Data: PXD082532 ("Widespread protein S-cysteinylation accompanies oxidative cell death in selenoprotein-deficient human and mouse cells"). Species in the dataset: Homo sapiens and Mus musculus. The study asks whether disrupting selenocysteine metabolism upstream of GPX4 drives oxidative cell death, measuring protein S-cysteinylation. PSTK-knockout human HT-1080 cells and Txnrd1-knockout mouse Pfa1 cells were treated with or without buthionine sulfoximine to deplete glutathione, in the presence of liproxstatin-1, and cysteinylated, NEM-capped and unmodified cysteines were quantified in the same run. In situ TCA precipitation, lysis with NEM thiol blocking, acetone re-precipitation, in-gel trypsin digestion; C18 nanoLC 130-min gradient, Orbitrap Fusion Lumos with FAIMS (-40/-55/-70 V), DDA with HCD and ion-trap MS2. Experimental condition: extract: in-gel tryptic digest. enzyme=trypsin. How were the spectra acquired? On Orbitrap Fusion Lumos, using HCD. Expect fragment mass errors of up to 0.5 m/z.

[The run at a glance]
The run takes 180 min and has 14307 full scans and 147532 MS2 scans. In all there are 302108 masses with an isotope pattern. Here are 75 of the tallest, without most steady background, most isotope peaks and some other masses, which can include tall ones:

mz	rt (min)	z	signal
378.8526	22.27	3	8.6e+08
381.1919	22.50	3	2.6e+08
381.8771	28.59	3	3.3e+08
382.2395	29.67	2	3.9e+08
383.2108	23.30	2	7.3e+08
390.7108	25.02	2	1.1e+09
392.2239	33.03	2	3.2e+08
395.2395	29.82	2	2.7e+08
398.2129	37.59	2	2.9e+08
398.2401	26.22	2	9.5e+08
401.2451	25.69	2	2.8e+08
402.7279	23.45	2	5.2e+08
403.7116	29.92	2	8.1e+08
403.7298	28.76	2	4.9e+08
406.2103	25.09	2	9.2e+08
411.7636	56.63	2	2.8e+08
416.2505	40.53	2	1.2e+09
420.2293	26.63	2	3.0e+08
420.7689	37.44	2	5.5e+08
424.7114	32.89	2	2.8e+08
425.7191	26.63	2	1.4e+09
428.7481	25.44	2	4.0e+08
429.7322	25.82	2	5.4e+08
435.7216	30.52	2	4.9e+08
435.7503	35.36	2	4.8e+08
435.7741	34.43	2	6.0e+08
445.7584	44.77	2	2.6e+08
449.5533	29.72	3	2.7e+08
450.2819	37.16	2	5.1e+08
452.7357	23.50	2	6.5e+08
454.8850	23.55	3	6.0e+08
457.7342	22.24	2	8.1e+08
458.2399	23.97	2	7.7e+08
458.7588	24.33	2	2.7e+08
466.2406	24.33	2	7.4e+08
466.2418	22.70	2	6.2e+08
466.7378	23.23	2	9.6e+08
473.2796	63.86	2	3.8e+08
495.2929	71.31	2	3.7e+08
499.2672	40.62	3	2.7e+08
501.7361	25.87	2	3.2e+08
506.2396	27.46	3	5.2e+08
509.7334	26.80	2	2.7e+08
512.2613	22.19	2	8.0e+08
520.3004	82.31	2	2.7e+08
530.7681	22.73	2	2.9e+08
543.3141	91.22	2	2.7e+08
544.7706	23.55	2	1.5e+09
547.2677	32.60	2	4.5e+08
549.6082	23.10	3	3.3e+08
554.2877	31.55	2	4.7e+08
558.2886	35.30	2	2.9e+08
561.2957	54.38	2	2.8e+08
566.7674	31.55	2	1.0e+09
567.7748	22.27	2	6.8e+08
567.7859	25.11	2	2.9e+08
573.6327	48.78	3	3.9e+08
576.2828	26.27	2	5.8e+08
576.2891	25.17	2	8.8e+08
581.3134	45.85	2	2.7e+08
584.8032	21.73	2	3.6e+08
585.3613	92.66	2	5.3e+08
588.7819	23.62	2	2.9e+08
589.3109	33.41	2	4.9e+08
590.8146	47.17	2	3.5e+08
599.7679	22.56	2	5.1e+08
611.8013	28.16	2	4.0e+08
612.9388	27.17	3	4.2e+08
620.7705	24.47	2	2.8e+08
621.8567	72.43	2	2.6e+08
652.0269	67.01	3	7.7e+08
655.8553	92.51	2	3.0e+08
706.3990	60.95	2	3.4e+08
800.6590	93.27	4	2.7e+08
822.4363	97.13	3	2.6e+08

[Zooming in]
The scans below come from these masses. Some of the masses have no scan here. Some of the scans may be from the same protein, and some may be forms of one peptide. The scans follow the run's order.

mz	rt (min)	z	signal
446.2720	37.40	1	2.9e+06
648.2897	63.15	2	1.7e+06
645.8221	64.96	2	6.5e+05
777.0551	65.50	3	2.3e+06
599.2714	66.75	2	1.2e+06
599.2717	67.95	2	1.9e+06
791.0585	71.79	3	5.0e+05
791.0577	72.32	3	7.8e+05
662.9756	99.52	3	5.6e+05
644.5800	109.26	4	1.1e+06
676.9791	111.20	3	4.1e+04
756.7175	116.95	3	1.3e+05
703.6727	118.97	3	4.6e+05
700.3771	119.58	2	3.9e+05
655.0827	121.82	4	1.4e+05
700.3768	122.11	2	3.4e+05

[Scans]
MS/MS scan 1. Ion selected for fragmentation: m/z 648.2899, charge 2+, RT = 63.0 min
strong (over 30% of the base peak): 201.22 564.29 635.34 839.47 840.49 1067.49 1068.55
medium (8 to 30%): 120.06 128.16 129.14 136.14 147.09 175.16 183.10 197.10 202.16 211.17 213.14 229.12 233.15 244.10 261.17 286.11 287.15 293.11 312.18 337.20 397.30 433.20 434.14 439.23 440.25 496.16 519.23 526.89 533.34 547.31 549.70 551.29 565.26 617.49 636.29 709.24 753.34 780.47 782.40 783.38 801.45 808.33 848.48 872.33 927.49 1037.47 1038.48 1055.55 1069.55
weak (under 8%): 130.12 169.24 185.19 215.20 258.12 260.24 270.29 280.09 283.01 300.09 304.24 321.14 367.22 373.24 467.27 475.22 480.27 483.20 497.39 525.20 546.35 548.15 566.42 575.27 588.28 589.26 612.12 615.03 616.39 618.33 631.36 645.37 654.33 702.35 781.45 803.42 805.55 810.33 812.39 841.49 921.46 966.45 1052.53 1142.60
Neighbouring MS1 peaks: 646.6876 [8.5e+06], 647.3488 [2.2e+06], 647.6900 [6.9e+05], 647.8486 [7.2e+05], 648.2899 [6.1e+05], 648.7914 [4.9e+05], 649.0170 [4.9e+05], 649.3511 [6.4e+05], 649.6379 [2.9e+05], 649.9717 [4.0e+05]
Peak labels:
175.16  y1+
304.24  y2+
467.27  y3+
564.29  y4+
635.34  y5+
782.40  y6+
839.47  y7+
1067.49  y8+
229.12  b2+
546.35  y4-H2O+
547.31  y4-NH3+
211.17  b2-H2O+
439.23  b3-H2O+
496.16  b4-H2O+
201.22  a2+
120.06  immonium F
136.14  immonium Y
565.26  y4+ M+1
636.29  y5+ M+1
783.38  y6+ M+1
840.49  y7+ M+1
1068.55  y8+ M+1
Possible peptides: {"EVC[+125.0477]GFAPYER": "99%"}
From: Large ribosomal subunit protein eL36 (RPL36, Q9Y3U8, Homo sapiens)

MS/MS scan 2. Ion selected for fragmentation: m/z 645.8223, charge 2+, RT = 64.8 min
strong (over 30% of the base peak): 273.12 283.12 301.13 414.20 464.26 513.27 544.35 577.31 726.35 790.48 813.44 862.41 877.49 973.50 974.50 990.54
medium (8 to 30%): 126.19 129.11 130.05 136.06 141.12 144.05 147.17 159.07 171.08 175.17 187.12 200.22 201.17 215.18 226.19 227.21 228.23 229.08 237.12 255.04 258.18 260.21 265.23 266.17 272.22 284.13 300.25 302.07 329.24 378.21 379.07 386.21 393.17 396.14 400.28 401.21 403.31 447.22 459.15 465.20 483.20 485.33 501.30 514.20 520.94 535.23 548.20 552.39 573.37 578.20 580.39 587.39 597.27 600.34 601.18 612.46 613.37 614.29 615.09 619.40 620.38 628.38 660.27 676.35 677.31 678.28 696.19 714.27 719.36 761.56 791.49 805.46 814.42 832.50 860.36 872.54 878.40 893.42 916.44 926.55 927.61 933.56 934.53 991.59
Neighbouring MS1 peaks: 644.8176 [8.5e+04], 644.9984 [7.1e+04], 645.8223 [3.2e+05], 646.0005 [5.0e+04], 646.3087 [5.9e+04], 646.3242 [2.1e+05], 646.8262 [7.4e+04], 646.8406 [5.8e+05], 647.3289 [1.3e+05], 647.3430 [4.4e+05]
Peak labels:
175.17  y1+
393.17  y3+
464.26  y4+
577.31  y5+
676.35  y6+
790.48  y7+
877.49  y8+
990.54  y9+
301.13  b2+
414.20  b3+
501.30  b4+
714.27  b6+
447.22  y4-NH3+
283.12  b2-H2O+
483.20  b4-H2O+
597.27  b5-H2O+
144.05  a1+
273.12  a2+
386.21  a3+
465.20  y4+ M+1
578.20  y5+ M+1
677.31  y6+ M+1
791.49  y7+ M+1
878.40  y8+ M+1
991.59  y9+ M+1
Possible peptides: {"[+42.0106]-EELSNVLAAM[+15.9949]R": "85%"}
From: Large ribosomal subunit protein eL36 (RPL36, Q9Y3U8, Homo sapiens)

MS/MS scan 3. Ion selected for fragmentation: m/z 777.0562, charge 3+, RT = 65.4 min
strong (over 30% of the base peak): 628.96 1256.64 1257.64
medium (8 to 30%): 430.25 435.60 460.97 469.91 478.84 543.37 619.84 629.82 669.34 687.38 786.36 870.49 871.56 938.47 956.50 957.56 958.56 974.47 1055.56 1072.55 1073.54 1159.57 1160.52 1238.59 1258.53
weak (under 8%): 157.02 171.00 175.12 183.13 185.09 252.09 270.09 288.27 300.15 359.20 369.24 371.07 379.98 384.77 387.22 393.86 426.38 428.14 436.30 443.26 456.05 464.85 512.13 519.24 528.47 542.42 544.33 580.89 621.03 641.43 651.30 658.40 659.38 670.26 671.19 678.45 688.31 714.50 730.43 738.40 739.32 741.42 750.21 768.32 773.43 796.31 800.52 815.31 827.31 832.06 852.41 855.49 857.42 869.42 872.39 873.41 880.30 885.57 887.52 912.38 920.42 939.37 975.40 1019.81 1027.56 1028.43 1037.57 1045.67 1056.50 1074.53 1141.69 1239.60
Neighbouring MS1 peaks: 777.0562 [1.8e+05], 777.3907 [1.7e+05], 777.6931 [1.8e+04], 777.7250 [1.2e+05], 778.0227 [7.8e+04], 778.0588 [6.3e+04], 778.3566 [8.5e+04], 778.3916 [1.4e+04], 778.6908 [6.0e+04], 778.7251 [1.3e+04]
Peak labels:
175.12  y1+
288.27  y2+
359.20  y3+
543.37  y5+
658.40  y6+
773.43  y7+
870.49  y8+
957.56  y9+
1072.55  y10+
1159.57  y11+
1256.64  y12+
628.96  y12++
687.38  b7+
786.36  b8+
887.52  b9+
974.47  b10+
730.43  b15++
1238.59  y12-H2O+
619.84  y12-H2O++
869.42  b9-H2O+
956.50  b10-H2O+
430.25  y4+ or b4+
669.34  b7-H2O+ or y13-H2O++
1055.56  b11-H2O+ or y10-NH3+
544.33  y5+ M+1
688.31  b7+ M+1
958.56  y9+ M+1
975.40  b10+ M+1
1160.52  y11+ M+1
Possible peptides: {"EDKGTGVVTSVPSDSPDDIAALR": "50%", "EDKGTGVVTSVPSDSPDDLAALR": "50%"}
I/L variants: identical fragment masses.
From: Leucine--tRNA ligase, cytoplasmic (LARS1, Q9P2J5, Homo sapiens)

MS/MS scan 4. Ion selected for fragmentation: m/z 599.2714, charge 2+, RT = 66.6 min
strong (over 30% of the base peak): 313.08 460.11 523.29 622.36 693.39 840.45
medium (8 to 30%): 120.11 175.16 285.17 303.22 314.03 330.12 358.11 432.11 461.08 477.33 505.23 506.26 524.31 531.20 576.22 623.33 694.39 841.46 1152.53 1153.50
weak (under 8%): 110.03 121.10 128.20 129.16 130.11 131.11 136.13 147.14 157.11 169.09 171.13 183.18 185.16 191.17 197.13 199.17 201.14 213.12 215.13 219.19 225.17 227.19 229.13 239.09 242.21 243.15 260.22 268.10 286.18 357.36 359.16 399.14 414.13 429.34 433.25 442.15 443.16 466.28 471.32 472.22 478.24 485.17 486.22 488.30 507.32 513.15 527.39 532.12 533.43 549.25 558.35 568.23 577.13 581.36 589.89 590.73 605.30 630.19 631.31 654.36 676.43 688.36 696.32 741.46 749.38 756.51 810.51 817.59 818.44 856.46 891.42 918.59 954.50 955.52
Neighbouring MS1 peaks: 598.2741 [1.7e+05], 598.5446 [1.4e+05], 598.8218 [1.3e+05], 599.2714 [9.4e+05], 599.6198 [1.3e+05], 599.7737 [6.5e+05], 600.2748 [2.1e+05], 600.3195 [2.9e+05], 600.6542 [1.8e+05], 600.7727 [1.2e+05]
Peak labels:
175.16  y1+
303.22  y2+
466.28  y3+
523.29  y4+
622.36  y5+
693.39  y6+
840.45  y7+
358.11  b2+
505.23  b3+
576.22  b4+
157.11  y1-H2O+
285.17  y2-H2O+
605.30  y5-NH3+
201.14  a1+
330.12  a2+
477.33  a3+
120.11  immonium F
136.13  immonium Y
359.16  b2+ M+1
524.31  y4+ M+1
577.13  b4+ M+1
623.33  y5+ M+1
694.39  y6+ M+1
841.46  y7+ M+1
Possible peptides: {"C[+125.0477]EFAVGYQR": "99%"}
From: Leucine--tRNA ligase, cytoplasmic (LARS1, Q9P2J5, Homo sapiens)

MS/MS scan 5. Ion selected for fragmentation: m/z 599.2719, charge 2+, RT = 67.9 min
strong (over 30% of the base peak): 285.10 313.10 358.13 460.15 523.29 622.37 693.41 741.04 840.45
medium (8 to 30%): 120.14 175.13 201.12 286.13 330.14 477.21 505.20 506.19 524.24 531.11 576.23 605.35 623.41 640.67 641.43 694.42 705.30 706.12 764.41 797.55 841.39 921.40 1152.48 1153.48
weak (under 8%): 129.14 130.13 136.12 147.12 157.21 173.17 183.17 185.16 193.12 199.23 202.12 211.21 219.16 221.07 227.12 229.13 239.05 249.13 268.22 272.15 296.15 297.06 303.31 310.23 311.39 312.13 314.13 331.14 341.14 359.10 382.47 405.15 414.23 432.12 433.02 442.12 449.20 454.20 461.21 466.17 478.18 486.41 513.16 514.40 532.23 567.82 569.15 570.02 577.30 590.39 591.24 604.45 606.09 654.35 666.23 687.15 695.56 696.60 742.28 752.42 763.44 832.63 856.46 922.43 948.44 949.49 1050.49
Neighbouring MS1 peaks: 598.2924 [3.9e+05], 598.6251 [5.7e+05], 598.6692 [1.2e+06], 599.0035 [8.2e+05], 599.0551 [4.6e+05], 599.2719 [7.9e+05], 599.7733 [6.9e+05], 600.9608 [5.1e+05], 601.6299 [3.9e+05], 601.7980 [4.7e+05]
The same precursor as scan 4. Recurring here: that scan's b3+, b4+, y1+, y3+, y4+, y5+, y6+ and y7+.
Peak labels:
175.13  y1+
466.17  y3+
523.29  y4+
622.37  y5+
693.41  y6+
840.45  y7+
358.13  b2+
505.20  b3+
576.23  b4+
157.21  y1-H2O+
285.10  y2-H2O+
449.20  y3-NH3+
605.35  y5-NH3+
201.12  a1+
330.14  a2+
477.21  a3+
120.14  immonium F
136.12  immonium Y
359.10  b2+ M+1
506.19  b3+ M+1
524.24  y4+ M+1
577.30  b4+ M+1
623.41  y5+ M+1
694.42  y6+ M+1
841.39  y7+ M+1
Possible peptides: {"C[+125.0477]EFAVGYQR": "99%"}
From: Leucine--tRNA ligase, cytoplasmic (LARS1, Q9P2J5, Homo sapiens)

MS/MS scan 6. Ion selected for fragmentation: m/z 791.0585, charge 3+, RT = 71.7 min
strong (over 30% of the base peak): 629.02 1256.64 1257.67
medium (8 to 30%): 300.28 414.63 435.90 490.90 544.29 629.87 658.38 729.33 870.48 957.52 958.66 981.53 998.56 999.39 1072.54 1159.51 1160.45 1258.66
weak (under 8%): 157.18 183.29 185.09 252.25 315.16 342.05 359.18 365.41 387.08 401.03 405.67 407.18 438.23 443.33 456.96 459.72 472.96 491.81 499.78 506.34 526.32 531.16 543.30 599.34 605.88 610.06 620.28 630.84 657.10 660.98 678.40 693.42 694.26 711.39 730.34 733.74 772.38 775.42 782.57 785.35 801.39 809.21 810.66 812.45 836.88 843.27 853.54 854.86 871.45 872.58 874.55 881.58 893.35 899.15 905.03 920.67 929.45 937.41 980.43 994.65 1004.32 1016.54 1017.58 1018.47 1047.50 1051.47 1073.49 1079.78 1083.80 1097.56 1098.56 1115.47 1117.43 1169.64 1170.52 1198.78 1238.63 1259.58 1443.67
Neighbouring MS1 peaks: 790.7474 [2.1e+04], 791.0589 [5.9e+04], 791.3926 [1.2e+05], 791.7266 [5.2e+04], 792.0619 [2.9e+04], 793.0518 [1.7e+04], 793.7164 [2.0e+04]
Peak labels: -
Possible peptides: not identified

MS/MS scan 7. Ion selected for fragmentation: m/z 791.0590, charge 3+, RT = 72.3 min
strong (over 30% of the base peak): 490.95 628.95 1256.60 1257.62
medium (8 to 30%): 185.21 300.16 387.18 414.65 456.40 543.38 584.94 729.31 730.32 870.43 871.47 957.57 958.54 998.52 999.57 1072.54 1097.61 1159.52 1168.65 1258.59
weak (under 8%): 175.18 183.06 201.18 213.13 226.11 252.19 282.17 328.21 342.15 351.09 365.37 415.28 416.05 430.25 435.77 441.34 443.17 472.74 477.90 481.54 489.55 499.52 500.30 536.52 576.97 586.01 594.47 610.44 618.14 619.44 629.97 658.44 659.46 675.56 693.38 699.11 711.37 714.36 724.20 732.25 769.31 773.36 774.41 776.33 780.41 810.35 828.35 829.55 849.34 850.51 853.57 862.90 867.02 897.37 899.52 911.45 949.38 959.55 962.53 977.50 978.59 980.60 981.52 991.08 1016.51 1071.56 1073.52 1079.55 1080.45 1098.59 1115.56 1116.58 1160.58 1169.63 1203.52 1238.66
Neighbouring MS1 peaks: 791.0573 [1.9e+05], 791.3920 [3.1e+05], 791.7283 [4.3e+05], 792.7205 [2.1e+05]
Peak labels:
175.18  y1+
430.25  y4+
543.38  y5+
658.44  y6+
773.36  y7+
870.43  y8+
957.57  y9+
1072.54  y10+
1159.52  y11+
1256.60  y12+
628.95  y12++
729.31  b7+
828.35  b8+
414.65  b8++
1016.51  b10+
1115.56  b11+
810.35  b8-H2O+
911.45  b9-H2O+
456.40  b9-H2O++
1097.61  b11-H2O+
387.18  a3+ or y7++
730.32  b7+ M+1
958.54  y9+ M+1
1073.52  y10+ M+1
1098.59  b11-H2O+ M+1
1116.58  b11+ M+1
1160.58  y11+ M+1
1257.62  y12+ M+1
Possible peptides: {"[+42.0106]-EDKGTGVVTSVPSDSPDDIAALR": "45%", "[+42.0106]-EDKGTGVVTSVPSDSPDDLAALR": "20%"}
I/L variants: identical fragment masses.
From: Leucine--tRNA ligase, cytoplasmic (LARS1, Q9P2J5, Homo sapiens), if the peptide is right

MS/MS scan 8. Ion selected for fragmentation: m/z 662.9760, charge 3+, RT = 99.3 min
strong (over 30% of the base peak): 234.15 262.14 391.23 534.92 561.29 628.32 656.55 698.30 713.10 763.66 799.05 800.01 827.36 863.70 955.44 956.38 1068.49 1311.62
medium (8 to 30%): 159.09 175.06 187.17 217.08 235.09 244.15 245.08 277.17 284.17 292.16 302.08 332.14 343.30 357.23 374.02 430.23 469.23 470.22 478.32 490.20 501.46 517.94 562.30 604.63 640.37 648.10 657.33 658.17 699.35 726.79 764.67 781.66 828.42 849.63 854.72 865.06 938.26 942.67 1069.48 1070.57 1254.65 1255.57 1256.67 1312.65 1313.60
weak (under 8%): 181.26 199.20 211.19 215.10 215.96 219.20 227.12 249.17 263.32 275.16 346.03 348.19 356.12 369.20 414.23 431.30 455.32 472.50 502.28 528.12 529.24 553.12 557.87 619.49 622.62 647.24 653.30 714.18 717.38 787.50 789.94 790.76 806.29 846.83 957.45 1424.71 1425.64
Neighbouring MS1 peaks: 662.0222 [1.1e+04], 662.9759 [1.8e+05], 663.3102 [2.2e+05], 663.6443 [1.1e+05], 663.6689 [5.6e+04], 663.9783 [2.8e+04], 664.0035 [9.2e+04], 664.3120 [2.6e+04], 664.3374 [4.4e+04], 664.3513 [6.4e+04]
Peak labels:
175.06  y1+
490.20  y3+
561.29  y4+
698.30  y5+
827.36  y6+
414.23  y6++
955.44  y7+
478.32  y7++
1068.49  y8+
534.92  y8++
357.23  y8+++
1254.65  y9+
1311.62  y10+
656.55  y10++
1424.71  y11+
713.10  y11++
763.66  y12++
799.05  y13++
391.23  b3+
789.94  y13-H2O++
234.15  a2+
244.15  b2-H2O+ or y2-H2O+
262.14  y2+ or b2+
863.70  y14++ or b14++
159.09  immonium W
562.30  y4+ M+1
699.35  y5+ M+1
828.42  y6+ M+1
956.38  y7+ M+1
1069.48  y8+ M+1
1255.57  y9+ M+1
1312.65  y10+ M+1
1425.64  y11+ M+1
Possible peptides: {"NFEATLGWLQEHAC[+125.0477]SR": "99%"}
From: Leucine--tRNA ligase, cytoplasmic (LARS1, Q9P2J5, Homo sapiens)

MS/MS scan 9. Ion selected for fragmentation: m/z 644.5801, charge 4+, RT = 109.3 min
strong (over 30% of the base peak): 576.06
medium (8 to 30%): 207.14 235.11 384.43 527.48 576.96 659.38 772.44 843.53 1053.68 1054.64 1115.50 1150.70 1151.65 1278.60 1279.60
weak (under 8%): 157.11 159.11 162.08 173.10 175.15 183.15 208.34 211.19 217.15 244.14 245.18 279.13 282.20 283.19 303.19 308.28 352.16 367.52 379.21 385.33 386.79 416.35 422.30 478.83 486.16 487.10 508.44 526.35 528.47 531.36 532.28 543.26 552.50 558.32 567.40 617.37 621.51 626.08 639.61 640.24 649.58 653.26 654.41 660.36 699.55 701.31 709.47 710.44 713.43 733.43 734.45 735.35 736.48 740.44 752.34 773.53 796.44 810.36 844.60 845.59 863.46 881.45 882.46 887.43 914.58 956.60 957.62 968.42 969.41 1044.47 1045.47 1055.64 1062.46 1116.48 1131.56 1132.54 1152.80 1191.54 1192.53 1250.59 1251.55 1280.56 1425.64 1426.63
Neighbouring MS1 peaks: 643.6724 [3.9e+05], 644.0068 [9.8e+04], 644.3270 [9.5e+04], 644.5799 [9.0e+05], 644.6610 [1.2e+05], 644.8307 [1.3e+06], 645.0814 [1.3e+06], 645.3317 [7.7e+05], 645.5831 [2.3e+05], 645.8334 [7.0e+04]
Peak labels:
175.15  y1+
303.19  y2+
416.35  y3+
531.36  y4+
659.38  y5+
772.44  y6+
843.53  y7+
956.60  y8+
1053.68  y9+
527.48  y9++
1150.70  y10+
576.06  y10++
384.43  y10+++
649.58  y11++
235.11  b2+
701.31  b6+
887.43  b7+
1115.50  b9+
1278.60  b10+
1425.64  b11+
713.43  b11++
157.11  y1-H2O+
217.15  b2-H2O+
207.14  a2+
159.11  immonium W
532.28  y4+ M+1
660.36  y5+ M+1
773.53  y6+ M+1
844.60  y7+ M+1
957.62  y8+ M+1
1054.64  y9+ M+1
1116.48  b9+ M+1
1151.65  y10+ M+1
1279.60  b10+ M+1
1426.63  b11+ M+1
Possible peptides: {"FSEAEHWLDYFPPLAIQDLKR": "99%"}
From: Leucine--tRNA ligase, cytoplasmic (LARS1, Q9P2J5, Homo sapiens)

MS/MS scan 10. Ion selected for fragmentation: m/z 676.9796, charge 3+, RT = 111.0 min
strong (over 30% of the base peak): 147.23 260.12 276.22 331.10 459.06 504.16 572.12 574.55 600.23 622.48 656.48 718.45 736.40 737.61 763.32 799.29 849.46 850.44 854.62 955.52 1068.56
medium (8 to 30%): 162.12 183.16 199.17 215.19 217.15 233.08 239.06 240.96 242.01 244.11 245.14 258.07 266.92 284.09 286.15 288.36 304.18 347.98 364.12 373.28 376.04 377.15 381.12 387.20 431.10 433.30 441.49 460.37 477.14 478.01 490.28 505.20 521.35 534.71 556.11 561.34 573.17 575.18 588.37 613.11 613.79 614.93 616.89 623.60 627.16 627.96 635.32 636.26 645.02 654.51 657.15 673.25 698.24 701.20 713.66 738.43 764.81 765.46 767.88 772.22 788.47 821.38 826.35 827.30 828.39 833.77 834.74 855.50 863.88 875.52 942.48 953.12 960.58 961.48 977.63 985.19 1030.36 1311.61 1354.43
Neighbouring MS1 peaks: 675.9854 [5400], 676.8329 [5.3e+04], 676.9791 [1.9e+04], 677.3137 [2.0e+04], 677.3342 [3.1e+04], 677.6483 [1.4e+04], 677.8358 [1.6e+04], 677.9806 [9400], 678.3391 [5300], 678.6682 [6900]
Relative to scan 8, this peptide measures about 42.01 Da heavier. Shared peaks include scan 8's y6+, y7+, y8+, y8++, y10+, y10++, y12++ and y13++. Moved by the same mass: that scan's b3+ to 433.30.
Peak labels:
490.28  y3+
561.34  y4+
698.24  y5+
827.30  y6+
955.52  y7+
1068.56  y8+
534.71  y8++
627.96  y9++
1311.61  y10+
656.48  y10++
763.32  y12++
799.29  y13++
304.18  b2+
433.30  b3+
504.16  b4+
718.45  b6+
961.48  b8+
286.15  b2-H2O+
276.22  a2+
505.20  b4+ M+1
Possible peptides: {"[+42.0106]-NFEATLGWLQEHAC[+125.0477]SR": "75%"}
From: Leucine--tRNA ligase, cytoplasmic (LARS1, Q9P2J5, Homo sapiens), if the peptide is right

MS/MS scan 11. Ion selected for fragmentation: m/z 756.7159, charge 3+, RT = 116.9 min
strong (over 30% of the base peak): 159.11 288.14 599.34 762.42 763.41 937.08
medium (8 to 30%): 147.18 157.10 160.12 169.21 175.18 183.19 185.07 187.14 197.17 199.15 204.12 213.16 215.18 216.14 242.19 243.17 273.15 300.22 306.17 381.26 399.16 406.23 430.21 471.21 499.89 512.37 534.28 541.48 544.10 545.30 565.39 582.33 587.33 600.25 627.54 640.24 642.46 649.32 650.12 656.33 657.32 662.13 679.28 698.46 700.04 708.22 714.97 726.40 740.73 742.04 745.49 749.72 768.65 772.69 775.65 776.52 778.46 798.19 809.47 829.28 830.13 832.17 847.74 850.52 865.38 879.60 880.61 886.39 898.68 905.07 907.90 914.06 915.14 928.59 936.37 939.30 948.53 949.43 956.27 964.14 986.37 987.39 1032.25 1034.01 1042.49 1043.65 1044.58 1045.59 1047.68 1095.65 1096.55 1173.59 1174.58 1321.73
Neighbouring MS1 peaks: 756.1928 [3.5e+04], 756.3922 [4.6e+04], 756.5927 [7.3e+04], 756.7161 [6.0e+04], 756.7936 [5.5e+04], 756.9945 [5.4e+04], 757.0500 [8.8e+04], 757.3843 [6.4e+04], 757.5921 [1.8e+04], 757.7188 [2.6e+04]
Peak labels:
175.18  y1+
288.14  y2+
599.34  y5+
762.42  y6+
948.53  y7+
1095.65  y8+
399.16  b3+
512.37  b4+
1044.58  b8+
1173.59  b9+
587.33  b9++
1047.68  b16++
157.10  y1-H2O+
582.33  y5-NH3+
243.17  a2+
159.11  immonium W
600.25  y5+ M+1
763.41  y6+ M+1
949.43  y7+ M+1
1045.59  b8+ M+1
1174.58  b9+ M+1
Possible peptides: {"[+42.0106]-LDQLKQEFEFWYPVDLR": "80%"}
From: Leucine--tRNA ligase, cytoplasmic (LARS1, Q9P2J5, Homo sapiens), if the peptide is right

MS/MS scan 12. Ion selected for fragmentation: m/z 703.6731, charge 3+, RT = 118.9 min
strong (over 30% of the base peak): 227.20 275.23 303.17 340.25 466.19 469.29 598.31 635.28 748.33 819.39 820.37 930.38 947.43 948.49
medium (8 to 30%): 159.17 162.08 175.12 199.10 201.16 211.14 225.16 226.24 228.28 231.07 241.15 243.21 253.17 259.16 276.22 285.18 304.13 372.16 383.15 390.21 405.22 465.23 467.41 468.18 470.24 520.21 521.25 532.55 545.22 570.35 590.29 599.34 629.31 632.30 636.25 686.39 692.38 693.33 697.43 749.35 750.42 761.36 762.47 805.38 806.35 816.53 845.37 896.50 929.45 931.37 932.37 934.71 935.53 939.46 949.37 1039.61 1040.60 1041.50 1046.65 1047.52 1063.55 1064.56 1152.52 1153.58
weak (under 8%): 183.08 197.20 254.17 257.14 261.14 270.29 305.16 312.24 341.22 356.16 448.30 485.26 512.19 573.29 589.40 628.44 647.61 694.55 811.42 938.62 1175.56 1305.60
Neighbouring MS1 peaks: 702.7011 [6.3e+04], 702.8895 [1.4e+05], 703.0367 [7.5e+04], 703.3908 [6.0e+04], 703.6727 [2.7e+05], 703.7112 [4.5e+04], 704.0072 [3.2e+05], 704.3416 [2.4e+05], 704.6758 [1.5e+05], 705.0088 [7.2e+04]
Peak labels:
175.12  y1+
304.13  y2+
405.22  y3+
520.21  y4+
635.28  y5+
748.33  y6+
819.39  y7+
947.43  y8+
1046.65  y9+
1175.56  y10+
303.17  b2+
466.19  b3+
692.38  b5+
805.38  b6+
1063.55  b8+
532.55  b8++
929.45  y8-H2O+
285.18  b2-H2O+
448.30  b3-H2O+
275.23  a2+
521.25  y4+ M+1
636.25  y5+ M+1
693.33  b5+ M+1
749.35  y6+ M+1
806.35  b6+ M+1
820.37  y7+ M+1
948.49  y8+ M+1
1047.52  y9+ M+1
Possible peptides: {"[+42.0106]-IFYPEIEEVQALDDTER": "80%"}
From: Deoxyuridine 5'-triphosphate nucleotidohydrolase, mitochondrial (DUT, P33316, Homo sapiens), if the peptide is right

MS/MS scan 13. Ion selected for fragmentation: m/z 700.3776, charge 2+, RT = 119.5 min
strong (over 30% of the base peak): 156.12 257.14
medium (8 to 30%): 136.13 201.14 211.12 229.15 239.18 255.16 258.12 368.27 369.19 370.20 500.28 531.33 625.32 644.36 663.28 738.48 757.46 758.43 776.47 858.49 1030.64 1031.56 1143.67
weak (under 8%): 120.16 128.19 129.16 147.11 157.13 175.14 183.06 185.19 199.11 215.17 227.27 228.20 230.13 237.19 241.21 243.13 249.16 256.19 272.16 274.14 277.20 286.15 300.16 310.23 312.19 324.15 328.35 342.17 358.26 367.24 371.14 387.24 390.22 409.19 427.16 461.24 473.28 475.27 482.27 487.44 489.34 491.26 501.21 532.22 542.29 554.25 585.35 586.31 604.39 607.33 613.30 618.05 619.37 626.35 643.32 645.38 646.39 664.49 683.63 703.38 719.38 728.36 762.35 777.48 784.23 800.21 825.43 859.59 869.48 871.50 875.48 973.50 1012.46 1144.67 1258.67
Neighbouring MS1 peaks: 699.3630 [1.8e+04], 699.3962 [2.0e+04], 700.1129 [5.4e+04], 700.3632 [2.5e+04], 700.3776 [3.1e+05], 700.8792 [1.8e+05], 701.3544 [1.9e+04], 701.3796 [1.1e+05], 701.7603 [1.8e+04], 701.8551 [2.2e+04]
Peak labels:
156.12  y1+
255.16  y2+
368.27  y3+
531.33  y4+
644.36  y5+
757.46  y6+
858.49  y7+
973.50  y8+
1030.64  y9+
1143.67  y10+
1258.67  y11+
257.14  b2+
370.20  b3+
427.16  b4+
542.29  b5+
643.32  b6+
869.48  b8+
237.19  y2-H2O+
239.18  b2-H2O+
409.19  b4-H2O+
625.32  b6-H2O+
738.48  b7-H2O+
229.15  a2+
342.17  a3+
728.36  a7+
136.13  immonium Y
532.22  y4+ M+1
645.38  y5+ M+1
859.59  y7+ M+1
1031.56  y9+ M+1
1144.67  y10+ M+1
Possible peptides: {"[+42.0106]-VDIGDTIIYLVH": "85%"}
From: Leucine--tRNA ligase, cytoplasmic (LARS1, Q9P2J5, Homo sapiens)

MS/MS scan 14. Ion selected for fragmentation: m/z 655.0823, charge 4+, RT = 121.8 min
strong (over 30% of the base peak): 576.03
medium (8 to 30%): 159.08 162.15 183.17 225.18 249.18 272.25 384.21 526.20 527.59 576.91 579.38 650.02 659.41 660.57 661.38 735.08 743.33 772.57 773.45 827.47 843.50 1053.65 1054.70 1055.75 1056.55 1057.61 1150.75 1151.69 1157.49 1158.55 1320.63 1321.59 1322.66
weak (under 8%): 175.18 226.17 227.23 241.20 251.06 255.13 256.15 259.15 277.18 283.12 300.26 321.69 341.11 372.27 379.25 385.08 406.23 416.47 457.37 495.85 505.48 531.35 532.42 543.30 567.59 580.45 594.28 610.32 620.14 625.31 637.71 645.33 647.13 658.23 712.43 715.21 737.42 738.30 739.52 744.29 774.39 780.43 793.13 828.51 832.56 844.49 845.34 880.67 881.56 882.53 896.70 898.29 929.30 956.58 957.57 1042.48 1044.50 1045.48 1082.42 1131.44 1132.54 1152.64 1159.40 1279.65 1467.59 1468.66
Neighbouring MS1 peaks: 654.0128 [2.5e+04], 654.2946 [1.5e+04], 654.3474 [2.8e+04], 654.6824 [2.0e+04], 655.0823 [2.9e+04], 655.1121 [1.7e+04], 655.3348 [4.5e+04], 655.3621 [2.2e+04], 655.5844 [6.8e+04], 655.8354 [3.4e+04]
Against scan 9, the neutral mass is about 42.01 Da heavier. The peaks in common include that scan's y5+, y6+, y7+, y8+, y9+, y9++, y10+ and y10++. Moved by the same mass: that scan's b2+ to 277.18, b6+ to 743.33, b9+ to 1157.49, b10+ to 1320.63, b11+ to 1467.59.
Peak labels:
175.18  y1+
416.47  y3+
531.35  y4+
659.41  y5+
772.57  y6+
843.50  y7+
956.58  y8+
1053.65  y9+
527.59  y9++
1150.75  y10+
576.03  y10++
526.20  y13+++
277.18  b2+
406.23  b3+
743.33  b6+
1042.48  b8+
1157.49  b9+
579.38  b9++
1320.63  b10+
1467.59  b11+
259.15  b2-H2O+
162.15  a1+
249.18  a2+
159.08  immonium W
744.29  b6+ M+1
844.49  y7+ M+1
1054.70  y9+ M+1
1158.55  b9+ M+1
1321.59  b10+ M+1
1468.66  b11+ M+1
Possible peptides: {"[+42.0106]-FSEAEHWLDYFPPLAIQDLKR": "70%"}
From: Leucine--tRNA ligase, cytoplasmic (LARS1, Q9P2J5, Homo sapiens), if the peptide is right

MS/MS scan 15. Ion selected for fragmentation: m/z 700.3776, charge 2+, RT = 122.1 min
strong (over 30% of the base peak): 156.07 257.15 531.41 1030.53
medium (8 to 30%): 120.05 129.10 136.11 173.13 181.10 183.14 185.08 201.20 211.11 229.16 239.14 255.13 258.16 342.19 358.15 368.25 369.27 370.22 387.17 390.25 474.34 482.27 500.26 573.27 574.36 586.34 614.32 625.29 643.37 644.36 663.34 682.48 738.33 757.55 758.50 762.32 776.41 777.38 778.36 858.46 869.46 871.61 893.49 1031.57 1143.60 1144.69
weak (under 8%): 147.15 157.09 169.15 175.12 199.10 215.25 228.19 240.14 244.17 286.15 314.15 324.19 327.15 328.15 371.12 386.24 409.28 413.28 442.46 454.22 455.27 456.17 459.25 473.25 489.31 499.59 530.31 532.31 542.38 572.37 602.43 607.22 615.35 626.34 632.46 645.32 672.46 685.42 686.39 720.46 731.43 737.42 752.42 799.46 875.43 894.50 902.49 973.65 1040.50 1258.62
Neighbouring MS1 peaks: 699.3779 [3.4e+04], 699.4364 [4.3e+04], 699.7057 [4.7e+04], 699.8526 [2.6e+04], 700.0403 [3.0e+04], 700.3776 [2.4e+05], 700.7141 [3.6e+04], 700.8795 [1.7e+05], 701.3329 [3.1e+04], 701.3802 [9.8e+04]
The same precursor as scan 13, but 3 min later. Recurring here: that scan's y4+, y5+, y6+, y7+, y8+, y9+, y10+ and y11+.
Peak labels:
156.07  y1+
255.13  y2+
368.25  y3+
531.41  y4+
644.36  y5+
757.55  y6+
858.46  y7+
973.65  y8+
1030.53  y9+
1143.60  y10+
572.37  y10++
1258.62  y11+
257.15  b2+
370.22  b3+
542.38  b5+
643.37  b6+
869.46  b8+
239.14  b2-H2O+
409.28  b4-H2O+
625.29  b6-H2O+
738.33  b7-H2O+
229.16  a2+
342.19  a3+
136.11  immonium Y
532.31  y4+ M+1
645.32  y5+ M+1
1031.57  y9+ M+1
1144.69  y10+ M+1
Possible peptides: {"[+42.0106]-VDIGDTIIYLVH": "85%"}
From: Leucine--tRNA ligase, cytoplasmic (LARS1, Q9P2J5, Homo sapiens)

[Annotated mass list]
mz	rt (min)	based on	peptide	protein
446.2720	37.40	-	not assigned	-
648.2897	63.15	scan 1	EVC[+125.0477]GFAPYER	RPL36
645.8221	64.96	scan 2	[+42.0106]-EELSNVLAAM[+15.9949]R	RPL36
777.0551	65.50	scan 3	EDKGTGVVTSVPSDSPDDIAALR (I or L uncertain)	LARS1
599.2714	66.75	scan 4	C[+125.0477]EFAVGYQR	LARS1
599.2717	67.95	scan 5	C[+125.0477]EFAVGYQR	LARS1
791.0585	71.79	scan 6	not assigned	-
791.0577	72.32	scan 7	[+42.0106]-EDKGTGVVTSVPSDSPDDIAALR (only a guess)	LARS1, if the peptide is right
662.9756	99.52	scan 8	NFEATLGWLQEHAC[+125.0477]SR	LARS1
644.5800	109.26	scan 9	FSEAEHWLDYFPPLAIQDLKR	LARS1
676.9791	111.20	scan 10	[+42.0106]-NFEATLGWLQEHAC[+125.0477]SR (uncertain)	LARS1, if the peptide is right
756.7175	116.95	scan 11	[+42.0106]-LDQLKQEFEFWYPVDLR (uncertain)	LARS1, if the peptide is right
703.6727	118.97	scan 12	[+42.0106]-IFYPEIEEVQALDDTER (uncertain)	DUT, if the peptide is right
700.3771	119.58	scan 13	[+42.0106]-VDIGDTIIYLVH	LARS1
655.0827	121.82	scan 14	[+42.0106]-FSEAEHWLDYFPPLAIQDLKR (uncertain)	LARS1, if the peptide is right
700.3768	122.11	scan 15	[+42.0106]-VDIGDTIIYLVH	LARS1

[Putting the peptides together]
- Scans 1 and 2: 2 peptides of Large ribosomal subunit protein eL36 (RPL36, Q9Y3U8, Homo sapiens). These scans cover residues 46-55 and 88-98 of its 105 residues.
- Scans 3, 4, 5, 8, 9, 13 and 15: 5 peptides of Leucine--tRNA ligase, cytoplasmic (LARS1, Q9P2J5, Homo sapiens). These scans cover residues 70-78, 174-194, 382-404, 560-575 and 1165-1176 of its 1176 residues. Scans 7, 10, 11 and 14 may belong here too.